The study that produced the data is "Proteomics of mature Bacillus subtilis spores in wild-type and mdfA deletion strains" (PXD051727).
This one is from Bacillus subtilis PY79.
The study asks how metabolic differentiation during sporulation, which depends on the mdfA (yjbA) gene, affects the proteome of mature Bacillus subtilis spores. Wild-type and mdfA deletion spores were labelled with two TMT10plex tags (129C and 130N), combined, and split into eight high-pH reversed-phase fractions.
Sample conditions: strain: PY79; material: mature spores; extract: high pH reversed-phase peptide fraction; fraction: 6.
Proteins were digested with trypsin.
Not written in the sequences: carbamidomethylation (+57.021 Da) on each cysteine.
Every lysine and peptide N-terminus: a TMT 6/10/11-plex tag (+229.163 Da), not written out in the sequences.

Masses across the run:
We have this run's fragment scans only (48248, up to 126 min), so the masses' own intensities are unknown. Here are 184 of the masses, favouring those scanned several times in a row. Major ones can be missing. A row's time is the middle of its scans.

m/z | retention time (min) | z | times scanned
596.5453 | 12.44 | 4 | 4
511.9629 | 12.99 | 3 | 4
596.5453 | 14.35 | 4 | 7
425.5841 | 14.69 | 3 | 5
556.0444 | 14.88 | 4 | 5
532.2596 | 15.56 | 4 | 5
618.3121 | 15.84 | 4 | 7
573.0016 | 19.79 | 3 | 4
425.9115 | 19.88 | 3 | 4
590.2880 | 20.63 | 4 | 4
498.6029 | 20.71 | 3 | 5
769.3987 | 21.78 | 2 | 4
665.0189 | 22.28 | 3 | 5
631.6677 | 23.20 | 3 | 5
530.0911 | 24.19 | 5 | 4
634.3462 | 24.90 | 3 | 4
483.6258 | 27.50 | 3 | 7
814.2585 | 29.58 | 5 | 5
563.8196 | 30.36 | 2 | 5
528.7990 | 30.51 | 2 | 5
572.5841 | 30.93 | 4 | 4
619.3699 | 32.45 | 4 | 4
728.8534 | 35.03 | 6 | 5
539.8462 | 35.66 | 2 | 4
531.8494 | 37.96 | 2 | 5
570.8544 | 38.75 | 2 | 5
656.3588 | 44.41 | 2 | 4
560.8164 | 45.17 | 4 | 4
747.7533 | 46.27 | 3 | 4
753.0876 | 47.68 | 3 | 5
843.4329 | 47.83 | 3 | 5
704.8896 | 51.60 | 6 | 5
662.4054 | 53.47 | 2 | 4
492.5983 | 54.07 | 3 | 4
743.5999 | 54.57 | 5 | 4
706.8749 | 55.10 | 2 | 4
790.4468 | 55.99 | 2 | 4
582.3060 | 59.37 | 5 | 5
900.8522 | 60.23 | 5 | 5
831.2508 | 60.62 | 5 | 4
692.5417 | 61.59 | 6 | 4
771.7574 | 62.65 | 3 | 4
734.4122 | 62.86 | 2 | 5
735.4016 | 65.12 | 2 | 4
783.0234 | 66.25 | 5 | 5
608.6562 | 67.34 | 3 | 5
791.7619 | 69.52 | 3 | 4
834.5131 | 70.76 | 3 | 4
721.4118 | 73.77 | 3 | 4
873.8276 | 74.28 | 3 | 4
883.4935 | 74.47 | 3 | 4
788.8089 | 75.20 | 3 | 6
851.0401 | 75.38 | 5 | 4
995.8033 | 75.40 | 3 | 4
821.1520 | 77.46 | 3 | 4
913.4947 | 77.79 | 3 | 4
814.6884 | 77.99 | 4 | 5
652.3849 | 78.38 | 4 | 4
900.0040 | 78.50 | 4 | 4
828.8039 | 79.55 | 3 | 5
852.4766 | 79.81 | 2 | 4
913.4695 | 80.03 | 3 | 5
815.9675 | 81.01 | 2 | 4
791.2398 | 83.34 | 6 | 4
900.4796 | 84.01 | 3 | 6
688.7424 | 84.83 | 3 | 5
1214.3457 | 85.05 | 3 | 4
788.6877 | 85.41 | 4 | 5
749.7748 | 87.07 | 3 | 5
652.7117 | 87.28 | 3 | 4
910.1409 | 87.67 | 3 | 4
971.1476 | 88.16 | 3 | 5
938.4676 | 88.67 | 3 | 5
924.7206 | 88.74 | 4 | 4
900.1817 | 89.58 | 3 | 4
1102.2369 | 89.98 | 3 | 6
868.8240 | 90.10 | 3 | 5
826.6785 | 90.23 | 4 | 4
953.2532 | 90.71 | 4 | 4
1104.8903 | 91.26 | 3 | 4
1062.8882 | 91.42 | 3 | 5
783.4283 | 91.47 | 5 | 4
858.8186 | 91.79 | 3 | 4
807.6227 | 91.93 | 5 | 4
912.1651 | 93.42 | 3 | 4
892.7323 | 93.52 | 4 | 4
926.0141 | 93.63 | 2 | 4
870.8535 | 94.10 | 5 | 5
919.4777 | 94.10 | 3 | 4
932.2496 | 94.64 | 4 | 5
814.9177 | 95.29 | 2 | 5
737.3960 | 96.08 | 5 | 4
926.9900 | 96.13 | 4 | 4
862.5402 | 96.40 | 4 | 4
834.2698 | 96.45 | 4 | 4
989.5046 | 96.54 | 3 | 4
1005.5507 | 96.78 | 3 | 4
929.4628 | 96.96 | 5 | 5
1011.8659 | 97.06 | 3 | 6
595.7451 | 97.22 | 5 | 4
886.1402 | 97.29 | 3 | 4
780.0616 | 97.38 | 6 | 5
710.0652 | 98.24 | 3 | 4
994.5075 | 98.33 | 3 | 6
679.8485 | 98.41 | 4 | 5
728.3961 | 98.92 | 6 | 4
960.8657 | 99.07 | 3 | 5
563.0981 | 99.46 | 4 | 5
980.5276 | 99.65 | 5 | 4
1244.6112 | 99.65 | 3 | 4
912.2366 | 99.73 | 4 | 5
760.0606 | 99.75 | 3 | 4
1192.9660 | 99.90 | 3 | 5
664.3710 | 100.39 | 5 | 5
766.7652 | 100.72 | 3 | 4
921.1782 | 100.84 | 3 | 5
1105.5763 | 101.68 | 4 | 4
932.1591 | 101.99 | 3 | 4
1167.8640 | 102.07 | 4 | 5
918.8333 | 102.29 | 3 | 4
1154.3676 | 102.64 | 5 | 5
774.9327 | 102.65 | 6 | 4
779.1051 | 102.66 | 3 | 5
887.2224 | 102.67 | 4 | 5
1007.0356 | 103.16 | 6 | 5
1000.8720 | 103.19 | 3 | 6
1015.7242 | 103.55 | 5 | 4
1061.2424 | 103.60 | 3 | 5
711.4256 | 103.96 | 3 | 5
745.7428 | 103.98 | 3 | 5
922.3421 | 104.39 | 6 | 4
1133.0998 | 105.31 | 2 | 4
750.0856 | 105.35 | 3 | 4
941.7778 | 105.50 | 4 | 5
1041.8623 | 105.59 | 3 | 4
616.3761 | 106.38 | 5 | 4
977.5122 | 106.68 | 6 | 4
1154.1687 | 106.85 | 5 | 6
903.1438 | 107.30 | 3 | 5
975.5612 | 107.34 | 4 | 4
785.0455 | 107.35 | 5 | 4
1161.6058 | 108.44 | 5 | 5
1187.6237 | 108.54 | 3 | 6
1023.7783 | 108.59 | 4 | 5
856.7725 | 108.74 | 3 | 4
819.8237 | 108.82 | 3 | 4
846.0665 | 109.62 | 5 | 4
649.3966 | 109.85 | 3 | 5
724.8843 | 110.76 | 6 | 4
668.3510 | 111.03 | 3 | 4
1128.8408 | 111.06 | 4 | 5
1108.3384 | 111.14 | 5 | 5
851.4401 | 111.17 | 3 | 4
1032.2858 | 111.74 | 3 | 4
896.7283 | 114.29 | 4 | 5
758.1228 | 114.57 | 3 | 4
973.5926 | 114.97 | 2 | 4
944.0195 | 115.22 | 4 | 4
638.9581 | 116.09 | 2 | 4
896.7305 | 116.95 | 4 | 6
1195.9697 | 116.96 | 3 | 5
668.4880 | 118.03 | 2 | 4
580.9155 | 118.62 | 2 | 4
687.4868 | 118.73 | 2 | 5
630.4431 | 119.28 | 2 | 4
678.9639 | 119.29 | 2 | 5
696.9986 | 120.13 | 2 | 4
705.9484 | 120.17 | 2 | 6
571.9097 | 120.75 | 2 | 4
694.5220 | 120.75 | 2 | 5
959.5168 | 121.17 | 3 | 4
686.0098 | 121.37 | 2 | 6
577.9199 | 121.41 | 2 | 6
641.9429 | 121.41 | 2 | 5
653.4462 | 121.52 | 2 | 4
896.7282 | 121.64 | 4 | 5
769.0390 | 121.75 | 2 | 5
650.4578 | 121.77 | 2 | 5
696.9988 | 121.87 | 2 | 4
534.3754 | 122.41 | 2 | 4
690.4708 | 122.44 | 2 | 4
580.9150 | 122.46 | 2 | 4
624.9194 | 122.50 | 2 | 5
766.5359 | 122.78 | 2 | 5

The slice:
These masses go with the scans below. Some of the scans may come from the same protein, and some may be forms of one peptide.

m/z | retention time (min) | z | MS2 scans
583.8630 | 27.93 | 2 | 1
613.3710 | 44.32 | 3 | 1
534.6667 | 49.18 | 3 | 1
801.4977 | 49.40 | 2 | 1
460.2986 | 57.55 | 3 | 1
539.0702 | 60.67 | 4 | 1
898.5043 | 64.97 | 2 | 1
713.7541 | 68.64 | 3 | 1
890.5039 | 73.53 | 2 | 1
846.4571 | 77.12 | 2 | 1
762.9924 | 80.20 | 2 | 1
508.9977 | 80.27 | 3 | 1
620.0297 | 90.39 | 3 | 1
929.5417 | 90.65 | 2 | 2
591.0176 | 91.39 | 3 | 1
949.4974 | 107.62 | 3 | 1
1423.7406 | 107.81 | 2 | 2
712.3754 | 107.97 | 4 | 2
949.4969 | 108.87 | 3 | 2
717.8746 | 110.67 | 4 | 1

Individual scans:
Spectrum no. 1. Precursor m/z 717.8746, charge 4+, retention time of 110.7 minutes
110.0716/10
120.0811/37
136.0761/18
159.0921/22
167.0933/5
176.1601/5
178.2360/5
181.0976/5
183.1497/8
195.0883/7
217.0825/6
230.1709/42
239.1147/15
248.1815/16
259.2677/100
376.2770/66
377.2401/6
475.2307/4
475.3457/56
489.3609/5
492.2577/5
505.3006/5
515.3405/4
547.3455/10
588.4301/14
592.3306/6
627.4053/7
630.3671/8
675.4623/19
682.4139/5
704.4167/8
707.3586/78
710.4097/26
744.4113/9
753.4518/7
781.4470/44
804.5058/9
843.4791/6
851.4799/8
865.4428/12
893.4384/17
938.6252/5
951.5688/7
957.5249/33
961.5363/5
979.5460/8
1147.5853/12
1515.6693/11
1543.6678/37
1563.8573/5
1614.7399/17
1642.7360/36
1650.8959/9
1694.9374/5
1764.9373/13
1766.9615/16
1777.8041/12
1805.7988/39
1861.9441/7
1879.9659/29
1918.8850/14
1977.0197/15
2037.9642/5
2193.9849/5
Interpreted peaks: no ion series assigned
Plausible peptides: none found

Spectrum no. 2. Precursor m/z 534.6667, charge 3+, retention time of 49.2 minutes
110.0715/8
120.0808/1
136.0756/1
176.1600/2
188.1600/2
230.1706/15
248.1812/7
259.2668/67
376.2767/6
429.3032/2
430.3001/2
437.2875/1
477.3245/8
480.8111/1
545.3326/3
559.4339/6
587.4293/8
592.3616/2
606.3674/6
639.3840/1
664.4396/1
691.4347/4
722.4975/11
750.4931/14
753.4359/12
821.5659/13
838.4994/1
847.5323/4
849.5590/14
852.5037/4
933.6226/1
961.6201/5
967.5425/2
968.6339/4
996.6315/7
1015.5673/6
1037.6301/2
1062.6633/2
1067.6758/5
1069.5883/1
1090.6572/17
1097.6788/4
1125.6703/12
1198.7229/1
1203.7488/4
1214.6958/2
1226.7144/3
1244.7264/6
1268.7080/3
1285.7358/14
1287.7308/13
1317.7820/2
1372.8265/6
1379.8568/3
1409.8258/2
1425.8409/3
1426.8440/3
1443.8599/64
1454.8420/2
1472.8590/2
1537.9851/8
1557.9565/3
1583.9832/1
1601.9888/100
Interpreted peaks: imm(F) (120.0808), imm(Y) (136.0756), tag ion (230.1706), y1 (376.2767), y2 (477.3245), a1 (559.4339), b1 (587.4293), y3 (606.3674), a2 (722.4975), b2 (750.4931), y4 (753.4359), a3 (821.5659), b3 (849.5590), y5 (852.5037), a4 (968.6339), b4 (996.6315), y6 (1015.5673), a5 (1097.6788), b5 (1125.6703), a6 (1198.7229), b6 (1226.7144), prec (1601.9888)
Plausible peptides:
#1 KYVFETK	99%
Protein: Sporulation protein YdcC (ydcC, P96619)

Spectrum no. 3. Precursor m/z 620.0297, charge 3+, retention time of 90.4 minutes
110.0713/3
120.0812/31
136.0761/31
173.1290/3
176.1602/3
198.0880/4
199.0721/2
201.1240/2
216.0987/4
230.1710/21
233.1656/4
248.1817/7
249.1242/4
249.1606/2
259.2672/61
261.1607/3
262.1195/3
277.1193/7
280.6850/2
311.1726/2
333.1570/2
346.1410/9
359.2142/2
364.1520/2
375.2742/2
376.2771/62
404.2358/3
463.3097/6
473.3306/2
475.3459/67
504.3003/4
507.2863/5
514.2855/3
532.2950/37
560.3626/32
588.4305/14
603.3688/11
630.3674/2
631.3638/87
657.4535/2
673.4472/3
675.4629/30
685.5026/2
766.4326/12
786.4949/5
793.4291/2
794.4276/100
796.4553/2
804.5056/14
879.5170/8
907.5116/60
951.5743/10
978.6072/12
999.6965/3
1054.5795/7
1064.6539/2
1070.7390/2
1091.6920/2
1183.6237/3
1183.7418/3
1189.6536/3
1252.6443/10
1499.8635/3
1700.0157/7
Interpreted peaks: imm(F) (120.0812), imm(Y) (136.0761), SL-CO internal (173.1290), SQ-H2O internal (198.0880), SL internal (201.1240), SQ internal (216.0987), tag ion (230.1710), LF-CO internal (233.1656), FE-CO internal (249.1242), LF internal (261.1607), FE internal (277.1193), FES-H2O internal (346.1410), FES internal (364.1520), y1 (376.2771), b2 (404.2358), y2 (475.3459), a3 (504.3003), b3-H2O (514.2855), b3 (532.2950), y3 (588.4305), a4 (603.3688), b4 (631.3638), y4-H2O (657.4535), y4 (675.4629), a5 (766.4326), y5-H2O (786.4949), b5 (794.4276), y5 (804.5056), a6 (879.5170), b6 (907.5116), y6 (951.5743), b7 (1054.5795), y7 (1064.6539), b8 (1183.6237), b9-H2O (1252.6443)
Plausible peptides:
#1 SSQVYLFESLVK	99%
Protein: Sporulation protein YdcC (ydcC, P96619)

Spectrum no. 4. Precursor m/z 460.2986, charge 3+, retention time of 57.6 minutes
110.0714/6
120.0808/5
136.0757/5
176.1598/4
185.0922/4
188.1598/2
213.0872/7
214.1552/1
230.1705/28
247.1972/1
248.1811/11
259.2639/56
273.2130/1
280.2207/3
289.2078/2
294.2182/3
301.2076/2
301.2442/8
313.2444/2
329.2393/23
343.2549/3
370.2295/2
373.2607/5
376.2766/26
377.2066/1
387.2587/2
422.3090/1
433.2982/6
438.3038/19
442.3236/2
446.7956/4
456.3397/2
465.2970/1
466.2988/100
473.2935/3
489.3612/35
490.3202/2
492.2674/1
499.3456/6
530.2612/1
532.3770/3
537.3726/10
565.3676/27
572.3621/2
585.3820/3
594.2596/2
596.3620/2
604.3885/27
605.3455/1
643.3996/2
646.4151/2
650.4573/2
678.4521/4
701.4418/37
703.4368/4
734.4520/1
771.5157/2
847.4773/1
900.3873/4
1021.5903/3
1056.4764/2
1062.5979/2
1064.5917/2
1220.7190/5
Interpreted peaks: imm(H) (110.0714), PD-CO internal (185.0922), PD internal (213.0872), tag ion (230.1705), a1 (301.2442), b1 (329.2393), y1 (376.2766), a2 (438.3038), b2 (466.2988), y2 (489.3612), a3 (537.3726), b3 (565.3676), y3 (604.3885), a4 (650.4573), b4 (678.4521), y4 (701.4418)
Plausible peptides:
#1 VHVLPDLK	99%
Protein: SpoIVB peptidase (spoIVB, P17896)

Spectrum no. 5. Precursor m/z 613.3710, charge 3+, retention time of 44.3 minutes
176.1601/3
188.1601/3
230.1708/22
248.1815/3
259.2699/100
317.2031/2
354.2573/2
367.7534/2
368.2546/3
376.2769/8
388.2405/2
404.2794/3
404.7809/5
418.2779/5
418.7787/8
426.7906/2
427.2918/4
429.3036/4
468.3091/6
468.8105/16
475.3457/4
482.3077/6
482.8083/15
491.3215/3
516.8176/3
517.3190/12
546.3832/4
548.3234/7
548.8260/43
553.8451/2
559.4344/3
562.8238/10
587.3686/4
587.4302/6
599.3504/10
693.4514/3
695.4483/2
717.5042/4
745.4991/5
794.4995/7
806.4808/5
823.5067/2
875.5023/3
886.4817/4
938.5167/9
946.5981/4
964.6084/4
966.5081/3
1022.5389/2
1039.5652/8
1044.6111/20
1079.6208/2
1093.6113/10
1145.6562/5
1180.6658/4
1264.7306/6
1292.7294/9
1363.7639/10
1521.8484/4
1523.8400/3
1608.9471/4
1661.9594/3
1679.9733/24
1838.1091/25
Interpreted peaks: tag ion (230.1708), b1 (317.2031), y1 (376.2769), b2 (388.2405), y2 (475.3457), y3 (546.3832), y4 (693.4514), a3 (717.5042), b3 (745.4991), y5 (794.4995), b6 (1044.6111), y8 (1093.6113), b7 (1145.6562), a8 (1264.7306), b8 (1292.7294), b9 (1363.7639), prec (1838.1091)
Plausible peptides:
#1 SAKPSDTFAVK	99%
Protein: Sporulation protein YdcC (ydcC, P96619)

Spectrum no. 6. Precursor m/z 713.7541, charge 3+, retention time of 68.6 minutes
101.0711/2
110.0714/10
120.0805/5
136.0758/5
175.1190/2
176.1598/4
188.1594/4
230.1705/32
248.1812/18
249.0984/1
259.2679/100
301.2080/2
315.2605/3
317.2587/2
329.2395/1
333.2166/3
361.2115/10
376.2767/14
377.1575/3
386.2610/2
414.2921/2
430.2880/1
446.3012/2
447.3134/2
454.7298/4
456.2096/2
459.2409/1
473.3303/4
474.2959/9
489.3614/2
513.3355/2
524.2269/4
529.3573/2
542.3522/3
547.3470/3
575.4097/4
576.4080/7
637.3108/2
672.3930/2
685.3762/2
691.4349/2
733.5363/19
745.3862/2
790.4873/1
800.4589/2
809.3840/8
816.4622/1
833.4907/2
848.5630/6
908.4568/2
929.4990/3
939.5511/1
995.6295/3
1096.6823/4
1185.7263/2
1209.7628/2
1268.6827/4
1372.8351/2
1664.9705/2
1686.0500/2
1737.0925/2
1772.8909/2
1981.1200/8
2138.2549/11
Interpreted peaks: imm(Q) (101.0711), imm(F) (120.0805), tag ion (230.1705), a1 (333.2166), b1 (361.2115), y1 (376.2767), a2 (446.3012), PTQE internal (456.2096), b2 (474.2959), b4 (672.3930), y2 (733.5363), b5 (800.4589), y3 (848.5630), b6 (929.4990), y4 (995.6295), y5 (1096.6823), y6 (1209.7628), y10 (1664.9705), prec (2138.2549)
Plausible peptides:
#1 MLPTQEITFN[Deamidated]KK with an M+1 precursor	90%
Protein: Sporulation protein YdcC (ydcC, P96619)

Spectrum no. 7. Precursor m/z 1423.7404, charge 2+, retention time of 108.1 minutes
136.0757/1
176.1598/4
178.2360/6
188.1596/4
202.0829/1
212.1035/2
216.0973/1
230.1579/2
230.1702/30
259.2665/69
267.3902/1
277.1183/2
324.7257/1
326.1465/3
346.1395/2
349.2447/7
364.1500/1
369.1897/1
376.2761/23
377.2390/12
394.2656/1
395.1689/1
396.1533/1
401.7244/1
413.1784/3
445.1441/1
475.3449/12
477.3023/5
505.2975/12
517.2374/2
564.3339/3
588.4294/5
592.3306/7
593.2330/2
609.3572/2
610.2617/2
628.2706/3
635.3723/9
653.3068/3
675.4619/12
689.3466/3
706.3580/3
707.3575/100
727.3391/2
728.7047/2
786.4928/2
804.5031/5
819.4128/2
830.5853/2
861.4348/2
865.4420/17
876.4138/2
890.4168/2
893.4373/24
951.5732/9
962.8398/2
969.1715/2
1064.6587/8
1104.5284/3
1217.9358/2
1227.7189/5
Relative to scan 3, this peptide measures about 988.40 Da heavier. Recurring here: scan 3's y1, y2, y3, y4, y5, y6 and y7.
Interpreted peaks: imm(Y) (136.0757), NS internal (202.0829), PN internal (212.1035), QS internal (216.0973), tag ion (230.1702), FE internal (277.1183), PNN internal (326.1465), FES-H2O internal (346.1395), a1 (349.2447), FES internal (364.1500), y1 (376.2761), b1 (377.2390), PNNS internal (413.1784), y2 (475.3449), a2 (477.3023), b2 (505.2975), a3 (564.3339), y3 (588.4294), b3 (592.3306), PNNSSQ internal (628.2706), y4 (675.4619), b4-H2O (689.3466), b4 (707.3575), y5-H2O (786.4928), y5 (804.5031), a5 (865.4420), b5-NH3 (876.4138), b5 (893.4373), y6 (951.5732), y7 (1064.6587), b7 (1104.5284), y8 (1227.7189)
Plausible peptides:
#1 FQSDWPNNSSQVYLFESLVK	99%
Protein: Sporulation protein YdcC (ydcC, P96619)

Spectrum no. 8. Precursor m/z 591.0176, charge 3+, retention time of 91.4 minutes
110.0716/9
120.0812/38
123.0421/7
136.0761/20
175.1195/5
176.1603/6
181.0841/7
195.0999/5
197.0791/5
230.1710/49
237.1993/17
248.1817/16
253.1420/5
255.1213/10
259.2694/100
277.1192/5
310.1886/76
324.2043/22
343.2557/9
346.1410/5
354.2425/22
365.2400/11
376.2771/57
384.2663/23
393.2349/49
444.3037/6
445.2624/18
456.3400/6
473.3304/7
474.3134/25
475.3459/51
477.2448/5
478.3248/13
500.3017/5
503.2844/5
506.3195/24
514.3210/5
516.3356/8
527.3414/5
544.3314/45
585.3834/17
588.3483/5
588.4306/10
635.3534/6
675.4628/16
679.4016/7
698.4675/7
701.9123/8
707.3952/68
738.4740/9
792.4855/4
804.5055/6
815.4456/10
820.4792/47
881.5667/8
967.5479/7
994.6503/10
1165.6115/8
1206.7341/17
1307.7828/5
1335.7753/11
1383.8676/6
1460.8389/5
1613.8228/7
Against scan 3, the neutral mass is about 87.04 Da lighter. Recurring here: scan 3's y1, y2, y3, y4 and y5. Shifted by that mass: scan 3's b3 to 445.2624 (b2 here), b4 to 544.3314 (b3 here), b5 to 707.3952 (b4 here), b6 to 820.4792 (b5 here), b7 to 967.5479 (b6 here).
Interpreted peaks: imm(F) (120.0812), imm(Y) (136.0761), tag ion (230.1710), y1 (376.2771), b2 (445.2624), y2 (475.3459), a3 (516.3356), b3 (544.3314), y3 (588.4306), y4 (675.4628), a4 (679.4016), b4 (707.3952), a5 (792.4855), y5 (804.5055), b5 (820.4792), b6 (967.5479), b8-H2O (1165.6115)
Plausible peptides:
#1 SQVYLFESLVK	99%
Protein: Sporulation protein YdcC (ydcC, P96619)

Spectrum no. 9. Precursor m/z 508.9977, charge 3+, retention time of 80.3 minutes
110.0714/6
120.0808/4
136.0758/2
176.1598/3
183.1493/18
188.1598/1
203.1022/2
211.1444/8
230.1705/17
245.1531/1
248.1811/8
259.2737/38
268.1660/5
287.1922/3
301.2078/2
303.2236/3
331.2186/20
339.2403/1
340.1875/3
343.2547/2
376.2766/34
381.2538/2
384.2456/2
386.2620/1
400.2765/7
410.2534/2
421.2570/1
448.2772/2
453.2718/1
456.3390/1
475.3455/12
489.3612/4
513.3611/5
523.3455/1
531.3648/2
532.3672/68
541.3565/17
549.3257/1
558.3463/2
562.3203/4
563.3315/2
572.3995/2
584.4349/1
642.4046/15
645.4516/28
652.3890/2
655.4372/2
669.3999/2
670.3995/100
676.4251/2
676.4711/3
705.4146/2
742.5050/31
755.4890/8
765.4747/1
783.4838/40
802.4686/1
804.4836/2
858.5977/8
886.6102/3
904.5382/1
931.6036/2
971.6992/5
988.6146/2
Interpreted peaks: PL-CO internal (183.1493), PL internal (211.1444), tag ion (230.1705), PLG internal (268.1660), a1 (303.2236), b1 (331.2186), PLE internal (340.1875), y1 (376.2766), LPLG internal (381.2538), a2 (400.2765), PLEL internal (453.2718), y2 (475.3455), a3 (513.3611), b3-H2O (523.3455), y3 (532.3672), b3 (541.3565), a4 (642.4046), y4 (645.4516), b4-H2O (652.3890), b4 (670.3995), y5 (742.5050), a5 (755.4890), b5-H2O (765.4747), b5 (783.4838)
Plausible peptides:
#1 TPLELPLGVK	99%
Protein: Sporulation protein YdcC (ydcC, P96619)

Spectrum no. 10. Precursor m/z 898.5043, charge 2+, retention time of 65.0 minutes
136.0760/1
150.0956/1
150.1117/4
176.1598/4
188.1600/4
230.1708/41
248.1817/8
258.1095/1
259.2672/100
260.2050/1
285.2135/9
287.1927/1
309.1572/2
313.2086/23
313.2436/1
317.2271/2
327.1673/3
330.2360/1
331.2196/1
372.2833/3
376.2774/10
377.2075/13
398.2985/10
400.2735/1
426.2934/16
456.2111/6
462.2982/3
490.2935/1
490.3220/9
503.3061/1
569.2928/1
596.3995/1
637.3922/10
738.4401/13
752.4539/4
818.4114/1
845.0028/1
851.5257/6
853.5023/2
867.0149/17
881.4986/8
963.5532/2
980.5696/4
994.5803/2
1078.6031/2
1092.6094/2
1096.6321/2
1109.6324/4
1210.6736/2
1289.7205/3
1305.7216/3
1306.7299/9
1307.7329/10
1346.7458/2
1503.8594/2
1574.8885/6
Interpreted peaks: tag ion (230.1708), y1 (376.2774), b1 (377.2075), b2-CH4SO (426.2934), a2 (462.2982), b2 (490.2935), y2 (490.3220), y3 (637.3922), y4 (738.4401), b5-CH4SO (752.4539), y5 (851.5257), b6-CH4SO (881.4986), y6 (980.5696), b7-CH4SO (994.5803), y9 (1306.7299), y9 iso1 (1307.7329)
Plausible peptides:
#1 M[Oxidation]LPTQEITFNK	99%
Protein: Sporulation protein YdcC (ydcC, P96619)

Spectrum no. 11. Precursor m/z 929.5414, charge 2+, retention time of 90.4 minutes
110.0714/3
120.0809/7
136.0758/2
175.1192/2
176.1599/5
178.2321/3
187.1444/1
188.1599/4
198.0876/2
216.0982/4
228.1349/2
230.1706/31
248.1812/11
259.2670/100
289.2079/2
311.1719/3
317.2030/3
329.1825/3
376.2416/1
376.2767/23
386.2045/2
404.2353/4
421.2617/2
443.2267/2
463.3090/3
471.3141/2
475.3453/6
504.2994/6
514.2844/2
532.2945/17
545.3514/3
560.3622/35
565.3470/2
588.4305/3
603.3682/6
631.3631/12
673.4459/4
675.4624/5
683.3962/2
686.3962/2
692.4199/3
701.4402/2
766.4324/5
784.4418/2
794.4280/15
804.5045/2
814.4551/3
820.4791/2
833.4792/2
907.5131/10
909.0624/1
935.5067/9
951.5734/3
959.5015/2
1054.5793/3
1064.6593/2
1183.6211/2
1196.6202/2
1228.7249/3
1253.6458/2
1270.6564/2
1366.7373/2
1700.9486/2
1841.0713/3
Same neutral mass as scan 3, at another charge and at about the same time. Recurring here: that scan's b8, y1, y2, y3, y4, y5, y6 and y7.
Interpreted peaks: imm(F) (120.0809), imm(Y) (136.0758), tag ion (230.1706), a1 (289.2079), b1 (317.2030), a2 (376.2416), y1 (376.2767), b2 (404.2353), y2 (475.3453), a3 (504.2994), b3-H2O (514.2844), b3 (532.2945), y3 (588.4305), a4 (603.3682), b4 (631.3631), y4 (675.4624), a5 (766.4324), b5 (794.4280), y5 (804.5045), b6 (907.5131), y6 (951.5734), b7 (1054.5793), y7 (1064.6593), b8 (1183.6211), b9 (1270.6564)
Plausible peptides:
#1 SSQVYLFESLVK	99%
Protein: Sporulation protein YdcC (ydcC, P96619)

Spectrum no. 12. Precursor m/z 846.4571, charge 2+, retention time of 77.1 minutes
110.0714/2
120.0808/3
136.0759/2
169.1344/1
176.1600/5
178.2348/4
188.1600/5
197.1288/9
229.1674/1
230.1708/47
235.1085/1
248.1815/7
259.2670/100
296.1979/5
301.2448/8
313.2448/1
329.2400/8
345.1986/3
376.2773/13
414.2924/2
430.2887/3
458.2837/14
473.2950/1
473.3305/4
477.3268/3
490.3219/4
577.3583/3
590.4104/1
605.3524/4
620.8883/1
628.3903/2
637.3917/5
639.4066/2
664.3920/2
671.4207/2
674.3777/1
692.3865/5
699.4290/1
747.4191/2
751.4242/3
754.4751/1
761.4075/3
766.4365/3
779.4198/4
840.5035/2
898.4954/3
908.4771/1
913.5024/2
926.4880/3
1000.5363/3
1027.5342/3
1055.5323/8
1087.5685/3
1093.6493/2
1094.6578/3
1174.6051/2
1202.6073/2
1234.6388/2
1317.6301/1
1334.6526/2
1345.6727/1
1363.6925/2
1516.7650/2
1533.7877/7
Interpreted peaks: imm(F) (120.0808), tag ion (230.1708), a1 (301.2448), b1 (329.2400), y1 (376.2773), a2 (430.2887), b2 (458.2837), y2-NH3 (473.2950), y2 (490.3219), a3 (577.3583), b3 (605.3524), y3 (637.3917), a4 (664.3920), b4-H2O (674.3777), b4 (692.3865), a5 (751.4242), b5-H2O (761.4075), y4 (766.4365), b5 (779.4198), a6 (898.4954), b6-H2O (908.4771), y5 (913.5024), b6 (926.4880), y6 (1000.5363), a7 (1027.5342), b7 (1055.5323), y7 (1087.5685), a8 (1174.6051), b8 (1202.6073), y8 (1234.6388), y9-H2O (1345.6727), y9 (1363.6925)
Plausible peptides:
#1 VEFSSFEFNK	99%
Protein: Sporulation protein YdcC (ydcC, P96619)

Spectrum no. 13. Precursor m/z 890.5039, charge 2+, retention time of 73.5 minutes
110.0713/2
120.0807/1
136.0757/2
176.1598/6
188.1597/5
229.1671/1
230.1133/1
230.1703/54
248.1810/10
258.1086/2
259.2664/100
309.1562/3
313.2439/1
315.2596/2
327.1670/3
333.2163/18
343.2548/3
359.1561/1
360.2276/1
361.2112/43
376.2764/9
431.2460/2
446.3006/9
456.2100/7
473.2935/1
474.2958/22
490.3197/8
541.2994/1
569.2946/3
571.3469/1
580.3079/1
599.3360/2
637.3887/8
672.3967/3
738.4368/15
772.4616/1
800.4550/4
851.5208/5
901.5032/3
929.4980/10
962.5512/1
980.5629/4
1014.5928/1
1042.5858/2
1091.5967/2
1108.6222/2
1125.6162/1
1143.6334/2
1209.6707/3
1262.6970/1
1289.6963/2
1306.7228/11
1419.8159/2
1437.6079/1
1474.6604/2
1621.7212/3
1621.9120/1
Relative to scan 10, this peptide measures about 16.00 Da lighter. Recurring here: that scan's y1, y2, y3, y4, y5, y6 and y9. Moved by the same mass: that scan's b1 to 361.2112, b2 to 474.2958.
Interpreted peaks: imm(F) (120.0807), TQ internal (230.1133), tag ion (230.1703), QE internal (258.1086), PTQ-H2O internal (309.1562), PTQ internal (327.1670), a1 (333.2163), TQE internal (359.1561), b1 (361.2112), y1 (376.2764), a2 (446.3006), PTQE internal (456.2100), y2-NH3 (473.2935), b2 (474.2958), y2 (490.3197), PTQEI internal (569.2946), b3 (571.3469), y3 (637.3887), b4 (672.3967), y4 (738.4368), a5 (772.4616), b5 (800.4550), y5 (851.5208), a6 (901.5032), b6 (929.4980), y6-H2O (962.5512), y6 (980.5629), a7 (1014.5928), b7 (1042.5858), y7-NH3 (1091.5967), y7 (1108.6222), b8-H2O (1125.6162), b8 (1143.6334), y8 (1209.6707), y9-NH3 (1289.6963), y9 (1306.7228), y10 (1419.8159)
Plausible peptides:
#1 MLPTQEITFNK	99%
Protein: Sporulation protein YdcC (ydcC, P96619)

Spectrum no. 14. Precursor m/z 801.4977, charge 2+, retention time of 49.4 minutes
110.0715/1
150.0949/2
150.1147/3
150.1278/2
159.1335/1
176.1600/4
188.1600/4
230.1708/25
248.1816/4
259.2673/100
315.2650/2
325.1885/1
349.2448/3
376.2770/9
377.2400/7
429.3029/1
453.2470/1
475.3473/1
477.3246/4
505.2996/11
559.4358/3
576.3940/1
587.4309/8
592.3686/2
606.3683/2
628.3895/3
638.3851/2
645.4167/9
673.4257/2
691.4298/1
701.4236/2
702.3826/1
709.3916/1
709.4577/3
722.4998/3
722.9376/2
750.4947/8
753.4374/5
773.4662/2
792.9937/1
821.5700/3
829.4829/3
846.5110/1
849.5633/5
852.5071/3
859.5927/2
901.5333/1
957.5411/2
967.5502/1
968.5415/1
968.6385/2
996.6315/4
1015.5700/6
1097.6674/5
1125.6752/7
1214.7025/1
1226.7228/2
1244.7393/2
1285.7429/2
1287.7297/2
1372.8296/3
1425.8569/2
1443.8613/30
Same neutral mass as scan 2, in a different charge state and at about the same time. Recurring here: that scan's b5, b6, y1, y2, y3, y4, y5 and y6.
Interpreted peaks: tag ion (230.1708), y1 (376.2770), y2 (477.3246), a1 (559.4358), b1 (587.4309), y3 (606.3683), a2 (722.4998), b2 (750.4947), y4 (753.4374), prec-NH3^2 (792.9937), a3 (821.5700), b3 (849.5633), y5 (852.5071), a4 (968.6385), b4 (996.6315), y6 (1015.5700), b5 (1125.6752), b6 (1226.7228)
Plausible peptides:
#1 KYVFETK	99%
Protein: Sporulation protein YdcC (ydcC, P96619)

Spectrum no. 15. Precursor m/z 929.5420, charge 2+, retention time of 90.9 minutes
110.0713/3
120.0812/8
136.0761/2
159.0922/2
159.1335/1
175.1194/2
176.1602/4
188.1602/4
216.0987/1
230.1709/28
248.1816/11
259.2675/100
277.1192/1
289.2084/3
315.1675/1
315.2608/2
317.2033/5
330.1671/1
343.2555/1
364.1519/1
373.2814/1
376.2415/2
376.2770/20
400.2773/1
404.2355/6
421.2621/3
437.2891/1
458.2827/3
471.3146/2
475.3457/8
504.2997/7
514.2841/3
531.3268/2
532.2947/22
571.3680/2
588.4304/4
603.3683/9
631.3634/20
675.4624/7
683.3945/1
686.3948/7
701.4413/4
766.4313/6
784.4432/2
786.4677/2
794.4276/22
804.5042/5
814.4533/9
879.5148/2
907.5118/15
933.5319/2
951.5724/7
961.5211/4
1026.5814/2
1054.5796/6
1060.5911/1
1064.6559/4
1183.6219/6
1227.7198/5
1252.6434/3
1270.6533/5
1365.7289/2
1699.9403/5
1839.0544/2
The same precursor as scan 11. Recurring here: that scan's b9, y1, y2, y3, y4, y5, y6 and y7.
Interpreted peaks: imm(F) (120.0812), imm(Y) (136.0761), SQ internal (216.0987), tag ion (230.1709), FE internal (277.1192), a1 (289.2084), SQV internal (315.1675), b1 (317.2033), ESL internal (330.1671), FES internal (364.1519), a2 (376.2415), y1 (376.2770), b2 (404.2355), y2 (475.3457), a3 (504.2997), b3-H2O (514.2841), b3 (532.2947), y3 (588.4304), a4 (603.3683), b4 (631.3634), y4 (675.4624), a5 (766.4313), b5 (794.4276), y5 (804.5042), a6 (879.5148), b6 (907.5118), y6 (951.5724), a7 (1026.5814), b7 (1054.5796), y7 (1064.6559), b8 (1183.6219), y8 (1227.7198), b9-H2O (1252.6434), b9 (1270.6533), b10-H2O (1365.7289)
Plausible peptides:
#1 SSQVYLFESLVK	99%
Protein: Sporulation protein YdcC (ydcC, P96619)

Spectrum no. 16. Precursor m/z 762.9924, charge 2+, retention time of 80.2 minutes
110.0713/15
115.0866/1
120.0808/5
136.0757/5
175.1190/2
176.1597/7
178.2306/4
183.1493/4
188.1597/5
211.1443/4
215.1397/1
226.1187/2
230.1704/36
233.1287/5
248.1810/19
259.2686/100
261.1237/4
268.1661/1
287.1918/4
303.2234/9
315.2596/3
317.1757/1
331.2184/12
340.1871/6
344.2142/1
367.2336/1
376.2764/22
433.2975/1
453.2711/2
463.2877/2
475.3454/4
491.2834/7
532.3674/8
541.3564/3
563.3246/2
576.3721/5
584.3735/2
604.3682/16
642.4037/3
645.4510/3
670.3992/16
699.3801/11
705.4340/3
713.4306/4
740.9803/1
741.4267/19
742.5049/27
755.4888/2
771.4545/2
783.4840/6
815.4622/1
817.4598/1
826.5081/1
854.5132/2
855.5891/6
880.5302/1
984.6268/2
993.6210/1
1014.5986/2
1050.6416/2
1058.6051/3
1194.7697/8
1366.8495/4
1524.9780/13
The same neutral mass as scan 9, in a different charge state and at about the same time. Recurring here: that scan's b3, b4, b5, y1, y2, y3, y4 and y5.
Interpreted peaks: tag ion (230.1704), PLG internal (268.1661), a1 (303.2234), b1 (331.2184), PLE internal (340.1871), PLGV internal (367.2336), y1 (376.2764), PLEL internal (453.2711), y2 (475.3454), y3 (532.3674), b3 (541.3564), a4 (642.4037), y4 (645.4510), b4 (670.3992), y5 (742.5049), a5 (755.4888), b5 (783.4840), y6 (855.5891), b6 (880.5302), y7 (984.6268), b7 (993.6210), b8 (1050.6416), y9 (1194.7697), prec (1524.9780)
Plausible peptides:
#1 TPLELPLGVK	99%
Protein: Sporulation protein YdcC (ydcC, P96619)

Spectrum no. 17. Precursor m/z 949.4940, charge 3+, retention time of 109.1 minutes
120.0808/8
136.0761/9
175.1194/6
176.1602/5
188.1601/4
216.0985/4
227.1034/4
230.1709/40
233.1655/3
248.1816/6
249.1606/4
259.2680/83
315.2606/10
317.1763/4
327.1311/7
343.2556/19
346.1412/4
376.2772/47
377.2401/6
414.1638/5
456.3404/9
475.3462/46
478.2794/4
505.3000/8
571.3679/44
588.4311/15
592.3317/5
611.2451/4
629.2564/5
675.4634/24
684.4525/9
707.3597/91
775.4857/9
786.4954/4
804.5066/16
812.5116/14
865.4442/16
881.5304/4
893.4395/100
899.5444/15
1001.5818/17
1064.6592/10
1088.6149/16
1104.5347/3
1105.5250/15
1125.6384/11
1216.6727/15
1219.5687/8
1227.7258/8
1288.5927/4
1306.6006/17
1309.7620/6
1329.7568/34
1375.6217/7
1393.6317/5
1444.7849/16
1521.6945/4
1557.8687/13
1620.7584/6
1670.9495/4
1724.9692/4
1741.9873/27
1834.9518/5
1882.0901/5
Same neutral mass as scan 7, in a different charge state. The peaks in common include scan 7's b7, y1, y2, y3, y4, y5, y7 and y8.
Interpreted peaks: imm(F) (120.0808), imm(Y) (136.0761), QS internal (216.0985), tag ion (230.1709), y1 (376.2772), b1 (377.2401), y2 (475.3462), b2 (505.3000), y3 (588.4311), b3 (592.3317), y4 (675.4634), b4 (707.3597), y5-H2O (786.4954), y5 (804.5066), a5 (865.4442), b5 (893.4395), y7 (1064.6592), b7 (1104.5347), y8 (1227.7258), b9-NH3 (1288.5927), y9-NH3 (1309.7620), b10-NH3 (1375.6217)
Plausible peptides:
#1 FQSDWPNNSSQVYLFESLVK	99%
Protein: Sporulation protein YdcC (ydcC, P96619)

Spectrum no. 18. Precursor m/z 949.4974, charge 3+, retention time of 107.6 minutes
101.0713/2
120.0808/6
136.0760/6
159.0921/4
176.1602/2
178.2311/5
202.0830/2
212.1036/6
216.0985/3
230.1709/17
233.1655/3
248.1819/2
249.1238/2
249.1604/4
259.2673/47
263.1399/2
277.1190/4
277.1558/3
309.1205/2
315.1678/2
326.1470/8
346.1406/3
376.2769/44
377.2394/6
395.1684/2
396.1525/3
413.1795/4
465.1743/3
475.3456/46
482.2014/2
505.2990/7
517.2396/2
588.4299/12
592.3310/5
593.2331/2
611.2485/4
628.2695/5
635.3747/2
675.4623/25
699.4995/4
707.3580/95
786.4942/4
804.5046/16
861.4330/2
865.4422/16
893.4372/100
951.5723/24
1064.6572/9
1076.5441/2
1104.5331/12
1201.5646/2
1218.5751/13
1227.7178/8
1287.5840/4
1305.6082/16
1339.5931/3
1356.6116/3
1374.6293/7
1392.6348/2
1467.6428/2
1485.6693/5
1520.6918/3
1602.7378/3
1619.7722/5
Same neutral mass as scan 7, in a different charge state and at about the same time. Shared peaks include that scan's y1, y2, y3, y4, y5, y6, y7 and y8.
Interpreted peaks: imm(Q) (101.0713), imm(F) (120.0808), imm(Y) (136.0760), imm(W) (159.0921), NS internal (202.0830), PN internal (212.1036), QS internal (216.0985), tag ion (230.1709), FE-CO internal (249.1238), YL-CO internal (249.1604), VY internal (263.1399), FE internal (277.1190), YL internal (277.1558), SQV internal (315.1678), PNN internal (326.1470), y1 (376.2769), b1 (377.2394), PNNS internal (413.1795), y2 (475.3456), b2 (505.2990), y3 (588.4299), b3 (592.3310), PNNSSQ internal (628.2695), y4 (675.4623), b4 (707.3580), y5-H2O (786.4942), y5 (804.5046), a5 (865.4422), b5 (893.4372), y6 (951.5723), y7 (1064.6572), a7 (1076.5441), b7 (1104.5331), b8 (1218.5751), y8 (1227.7178), b9 (1305.6082), b10-H2O (1374.6293), b10 (1392.6348), b11 (1520.6918), b12-NH3 (1602.7378), b12 (1619.7722)
Plausible peptides:
#1 FQSDWPNNSSQVYLFESLVK	99%
Protein: Sporulation protein YdcC (ydcC, P96619)

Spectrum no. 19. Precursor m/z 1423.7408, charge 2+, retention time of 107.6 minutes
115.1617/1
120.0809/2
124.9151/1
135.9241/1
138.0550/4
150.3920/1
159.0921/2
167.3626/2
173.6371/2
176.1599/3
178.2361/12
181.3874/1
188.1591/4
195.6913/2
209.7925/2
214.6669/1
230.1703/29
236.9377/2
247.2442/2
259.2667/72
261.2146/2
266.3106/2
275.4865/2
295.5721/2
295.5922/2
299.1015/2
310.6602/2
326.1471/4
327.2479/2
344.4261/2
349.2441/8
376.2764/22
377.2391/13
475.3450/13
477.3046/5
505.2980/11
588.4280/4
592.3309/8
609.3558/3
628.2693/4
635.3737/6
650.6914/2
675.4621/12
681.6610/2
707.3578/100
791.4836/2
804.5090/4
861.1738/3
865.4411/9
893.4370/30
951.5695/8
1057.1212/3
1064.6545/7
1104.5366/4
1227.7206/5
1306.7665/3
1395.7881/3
Same precursor as scan 7. The peaks in common include that scan's y1, y2, y3, y4, y5, y6, y7 and y8.
Interpreted peaks: imm(F) (120.0809), imm(W) (159.0921), tag ion (230.1703), PNN internal (326.1471), a1 (349.2441), y1 (376.2764), b1 (377.2391), y2 (475.3450), a2 (477.3046), b2 (505.2980), y3 (588.4280), b3 (592.3309), PNNSSQ internal (628.2693), y4 (675.4621), b4 (707.3578), y5 (804.5090), a5 (865.4411), b5 (893.4370), y6 (951.5695), y7 (1064.6545), b7 (1104.5366), y8 (1227.7206)
Plausible peptides:
#1 FQSDWPNNSSQVYLFESLVK	99%
Protein: Sporulation protein YdcC (ydcC, P96619)

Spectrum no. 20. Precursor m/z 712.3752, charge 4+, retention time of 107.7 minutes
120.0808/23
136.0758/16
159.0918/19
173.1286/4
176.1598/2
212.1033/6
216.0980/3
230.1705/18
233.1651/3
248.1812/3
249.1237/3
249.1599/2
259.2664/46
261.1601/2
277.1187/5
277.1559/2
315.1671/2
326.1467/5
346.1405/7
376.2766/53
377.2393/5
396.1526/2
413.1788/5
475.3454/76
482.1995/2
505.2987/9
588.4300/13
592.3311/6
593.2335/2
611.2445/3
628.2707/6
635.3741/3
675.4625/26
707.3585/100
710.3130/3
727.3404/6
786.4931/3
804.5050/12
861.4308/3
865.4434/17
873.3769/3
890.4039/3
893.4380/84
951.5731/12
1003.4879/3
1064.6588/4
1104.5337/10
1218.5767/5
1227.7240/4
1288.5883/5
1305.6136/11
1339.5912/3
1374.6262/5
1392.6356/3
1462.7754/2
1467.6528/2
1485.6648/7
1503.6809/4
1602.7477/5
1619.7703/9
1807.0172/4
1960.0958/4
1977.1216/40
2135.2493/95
Same neutral mass as scan 18, at another charge and at about the same time. Recurring here: scan 18's y1, y2, y3, y4, y5, y6, y7 and y8.
Interpreted peaks: imm(F) (120.0808), imm(Y) (136.0758), imm(W) (159.0918), PN internal (212.1033), QS internal (216.0980), tag ion (230.1705), LF-CO internal (233.1651), FE-CO internal (249.1237), YL-CO internal (249.1599), LF internal (261.1601), FE internal (277.1187), YL internal (277.1559), SQV internal (315.1671), PNN internal (326.1467), y1 (376.2766), b1 (377.2393), PNNS internal (413.1788), y2 (475.3454), b2 (505.2987), y3 (588.4300), b3 (592.3311), PNNSSQ internal (628.2707), y4 (675.4625), b4 (707.3585), y5-H2O (786.4931), y5 (804.5050), a5 (865.4434), b5 (893.4380), y6 (951.5731), y7 (1064.6588), b7 (1104.5337), b8 (1218.5767), y8 (1227.7240), b9-NH3 (1288.5883), b9 (1305.6136), b10-H2O (1374.6262), b10 (1392.6356), b11-NH3 (1503.6809), b12-NH3 (1602.7477), b12 (1619.7703)
Plausible peptides:
#1 FQSDWPNNSSQVYLFESLVK	99%
Protein: Sporulation protein YdcC (ydcC, P96619)

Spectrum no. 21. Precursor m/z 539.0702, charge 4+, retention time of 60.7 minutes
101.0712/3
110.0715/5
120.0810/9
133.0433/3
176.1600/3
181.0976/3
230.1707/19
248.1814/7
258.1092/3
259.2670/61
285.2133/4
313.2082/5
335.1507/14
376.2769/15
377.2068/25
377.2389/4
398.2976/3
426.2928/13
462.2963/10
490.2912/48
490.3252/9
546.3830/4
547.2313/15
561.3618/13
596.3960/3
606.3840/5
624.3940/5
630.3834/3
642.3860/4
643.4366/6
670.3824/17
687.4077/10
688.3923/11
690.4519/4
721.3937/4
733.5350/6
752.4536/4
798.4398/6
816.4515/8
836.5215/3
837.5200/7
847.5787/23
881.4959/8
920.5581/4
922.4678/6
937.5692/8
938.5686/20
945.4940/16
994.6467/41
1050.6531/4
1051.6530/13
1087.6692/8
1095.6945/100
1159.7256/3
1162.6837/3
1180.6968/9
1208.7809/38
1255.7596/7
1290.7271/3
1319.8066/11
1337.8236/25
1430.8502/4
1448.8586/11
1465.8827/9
Against scan 10, the neutral mass is about 357.26 Da heavier. Recurring here: scan 10's b1, b2 and y1. Shifted by that mass: scan 10's y2 to 847.5787 (y3 here), y3 to 994.6467 (y4 here), y4 to 1095.6945 (y5 here), y5 to 1208.7809 (y6 here), y6 to 1337.8236 (y7 here).
Interpreted peaks: imm(Q) (101.0712), imm(F) (120.0810), tag ion (230.1707), QE internal (258.1092), y1 (376.2769), b1 (377.2068), b2-CH4SO (426.2928), a2 (462.2963), b2 (490.2912), b4-CH4SO (624.3940), b4-H2O (670.3824), b4 (688.3923), y2 (733.5350), b5-CH4SO (752.4536), b5-H2O (798.4398), b5 (816.4515), y3 (847.5787), b6-CH4SO (881.4959), b6 (945.4940), y4 (994.6467), y5 (1095.6945), y6 (1208.7809), y7-H2O (1319.8066), y7 (1337.8236), y8-NH3 (1448.8586), y8 (1465.8827)
Plausible peptides:
#1 M[Oxidation]LPTQEITFNKK	99%
Protein: Sporulation protein YdcC (ydcC, P96619)
Probably co-isolated: FLACSNFPDCR (3+), giving y2 (335.1507), b2 (490.3252), y4 (547.2313), b3 (561.3618), b4 (721.3937), b6 (922.4678)

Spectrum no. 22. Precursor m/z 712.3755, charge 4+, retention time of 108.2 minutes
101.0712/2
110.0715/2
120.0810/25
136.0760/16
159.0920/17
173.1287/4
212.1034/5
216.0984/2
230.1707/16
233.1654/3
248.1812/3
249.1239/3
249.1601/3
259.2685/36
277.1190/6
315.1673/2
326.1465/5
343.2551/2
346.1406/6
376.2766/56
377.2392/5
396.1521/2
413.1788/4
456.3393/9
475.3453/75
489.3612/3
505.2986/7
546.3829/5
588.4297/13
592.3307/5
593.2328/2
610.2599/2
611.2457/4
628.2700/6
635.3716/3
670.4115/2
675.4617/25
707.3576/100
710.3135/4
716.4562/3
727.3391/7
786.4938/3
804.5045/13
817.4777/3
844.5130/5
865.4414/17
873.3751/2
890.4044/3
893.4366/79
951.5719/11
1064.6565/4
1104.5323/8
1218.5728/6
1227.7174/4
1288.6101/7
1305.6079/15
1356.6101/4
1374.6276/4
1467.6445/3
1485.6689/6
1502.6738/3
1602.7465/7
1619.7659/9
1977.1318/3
The same precursor as scan 20. The peaks in common include that scan's y1, y2, y3, y4, y5, y6, y7 and y8.
Interpreted peaks: imm(Q) (101.0712), imm(F) (120.0810), imm(Y) (136.0760), imm(W) (159.0920), PN internal (212.1034), QS internal (216.0984), tag ion (230.1707), FE-CO internal (249.1239), FE internal (277.1190), SQV internal (315.1673), PNN internal (326.1465), y1 (376.2766), b1 (377.2392), PNNS internal (413.1788), y2 (475.3453), b2 (505.2986), y3 (588.4297), b3 (592.3307), PNNSSQ internal (628.2700), y4 (675.4617), b4 (707.3576), y5-H2O (786.4938), y5 (804.5045), a5 (865.4414), b5 (893.4366), y6 (951.5719), y7 (1064.6565), b7 (1104.5323), b8 (1218.5728), y8 (1227.7174), b9 (1305.6079), b10-H2O (1374.6276), b12-NH3 (1602.7465), b12 (1619.7659)
Plausible peptides:
#1 FQSDWPNNSSQVYLFESLVK	99%
Protein: Sporulation protein YdcC (ydcC, P96619)

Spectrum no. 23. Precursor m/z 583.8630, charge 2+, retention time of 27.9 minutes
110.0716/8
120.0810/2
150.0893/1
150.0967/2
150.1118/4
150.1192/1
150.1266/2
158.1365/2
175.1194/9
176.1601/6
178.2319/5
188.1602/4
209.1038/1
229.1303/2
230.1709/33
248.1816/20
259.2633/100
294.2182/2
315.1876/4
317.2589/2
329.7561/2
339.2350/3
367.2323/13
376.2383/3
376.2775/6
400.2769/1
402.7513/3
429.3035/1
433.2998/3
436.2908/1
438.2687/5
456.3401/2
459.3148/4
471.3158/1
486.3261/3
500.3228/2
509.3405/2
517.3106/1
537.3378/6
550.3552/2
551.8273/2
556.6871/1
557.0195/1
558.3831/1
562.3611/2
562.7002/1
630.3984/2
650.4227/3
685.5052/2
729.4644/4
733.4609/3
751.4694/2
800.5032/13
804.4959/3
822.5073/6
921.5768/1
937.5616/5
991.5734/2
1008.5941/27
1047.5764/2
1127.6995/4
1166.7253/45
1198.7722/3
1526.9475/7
Interpreted peaks: imm(H) (110.0716), y1 (175.1194), y2-NH3 (229.1303), tag ion (230.1709), a1 (339.2350), b1 (367.2323), b5^2 (376.2383), b6-H2O^2 (402.7513), b2 (438.2687), a3 (509.3405), y5 (517.3106), b3 (537.3378), y6 (630.3984), b4 (650.4227), y7 (729.4644), b5-H2O (733.4609), b5 (751.4694), y8 (800.5032), b6-H2O (804.4959), b6 (822.5073), b7 (921.5768), prec (1166.7253)
Plausible peptides:
#1 HAVITAVAR	99%
Protein: Lipoyl synthase (lipA, O32129)

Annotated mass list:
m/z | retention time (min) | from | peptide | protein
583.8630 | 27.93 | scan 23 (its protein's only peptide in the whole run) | HAVITAVAR | lipA (rests on one peptide)
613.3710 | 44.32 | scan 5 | SAKPSDTFAVK | ydcC
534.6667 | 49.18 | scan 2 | KYVFETK | ydcC
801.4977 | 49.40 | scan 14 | KYVFETK | ydcC
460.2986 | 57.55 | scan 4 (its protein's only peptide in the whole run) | VHVLPDLK | spoIVB (rests on one peptide)
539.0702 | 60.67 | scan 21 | M[Oxidation]LPTQEITFNKK | ydcC
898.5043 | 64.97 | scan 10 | M[Oxidation]LPTQEITFNK | ydcC
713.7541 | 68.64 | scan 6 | MLPTQEITFN[Deamidated]KK with an M+1 precursor | ydcC
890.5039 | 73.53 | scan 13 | MLPTQEITFNK | ydcC
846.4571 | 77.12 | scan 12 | VEFSSFEFNK | ydcC
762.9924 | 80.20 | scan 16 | TPLELPLGVK | ydcC
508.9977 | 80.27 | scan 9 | TPLELPLGVK | ydcC
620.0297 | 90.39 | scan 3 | SSQVYLFESLVK | ydcC
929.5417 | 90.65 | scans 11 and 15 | SSQVYLFESLVK | ydcC
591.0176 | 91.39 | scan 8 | SQVYLFESLVK | ydcC
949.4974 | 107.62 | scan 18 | FQSDWPNNSSQVYLFESLVK | ydcC
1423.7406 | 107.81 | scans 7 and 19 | FQSDWPNNSSQVYLFESLVK | ydcC
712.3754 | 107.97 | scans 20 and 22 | FQSDWPNNSSQVYLFESLVK | ydcC
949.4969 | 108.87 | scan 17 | FQSDWPNNSSQVYLFESLVK | ydcC
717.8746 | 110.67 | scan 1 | not assigned | -

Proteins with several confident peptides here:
- Scans 2, 3, 5, 6, 7, 8, 9, 10, 11, 12, 13, 14, 15, 16, 17, 18, 19, 20, 21 and 22: 9 peptides of Sporulation protein YdcC (ydcC, P96619). These scans cover residues 110-129, 145-151, 159-170, 190-199 and 222-242 of its 338 residues.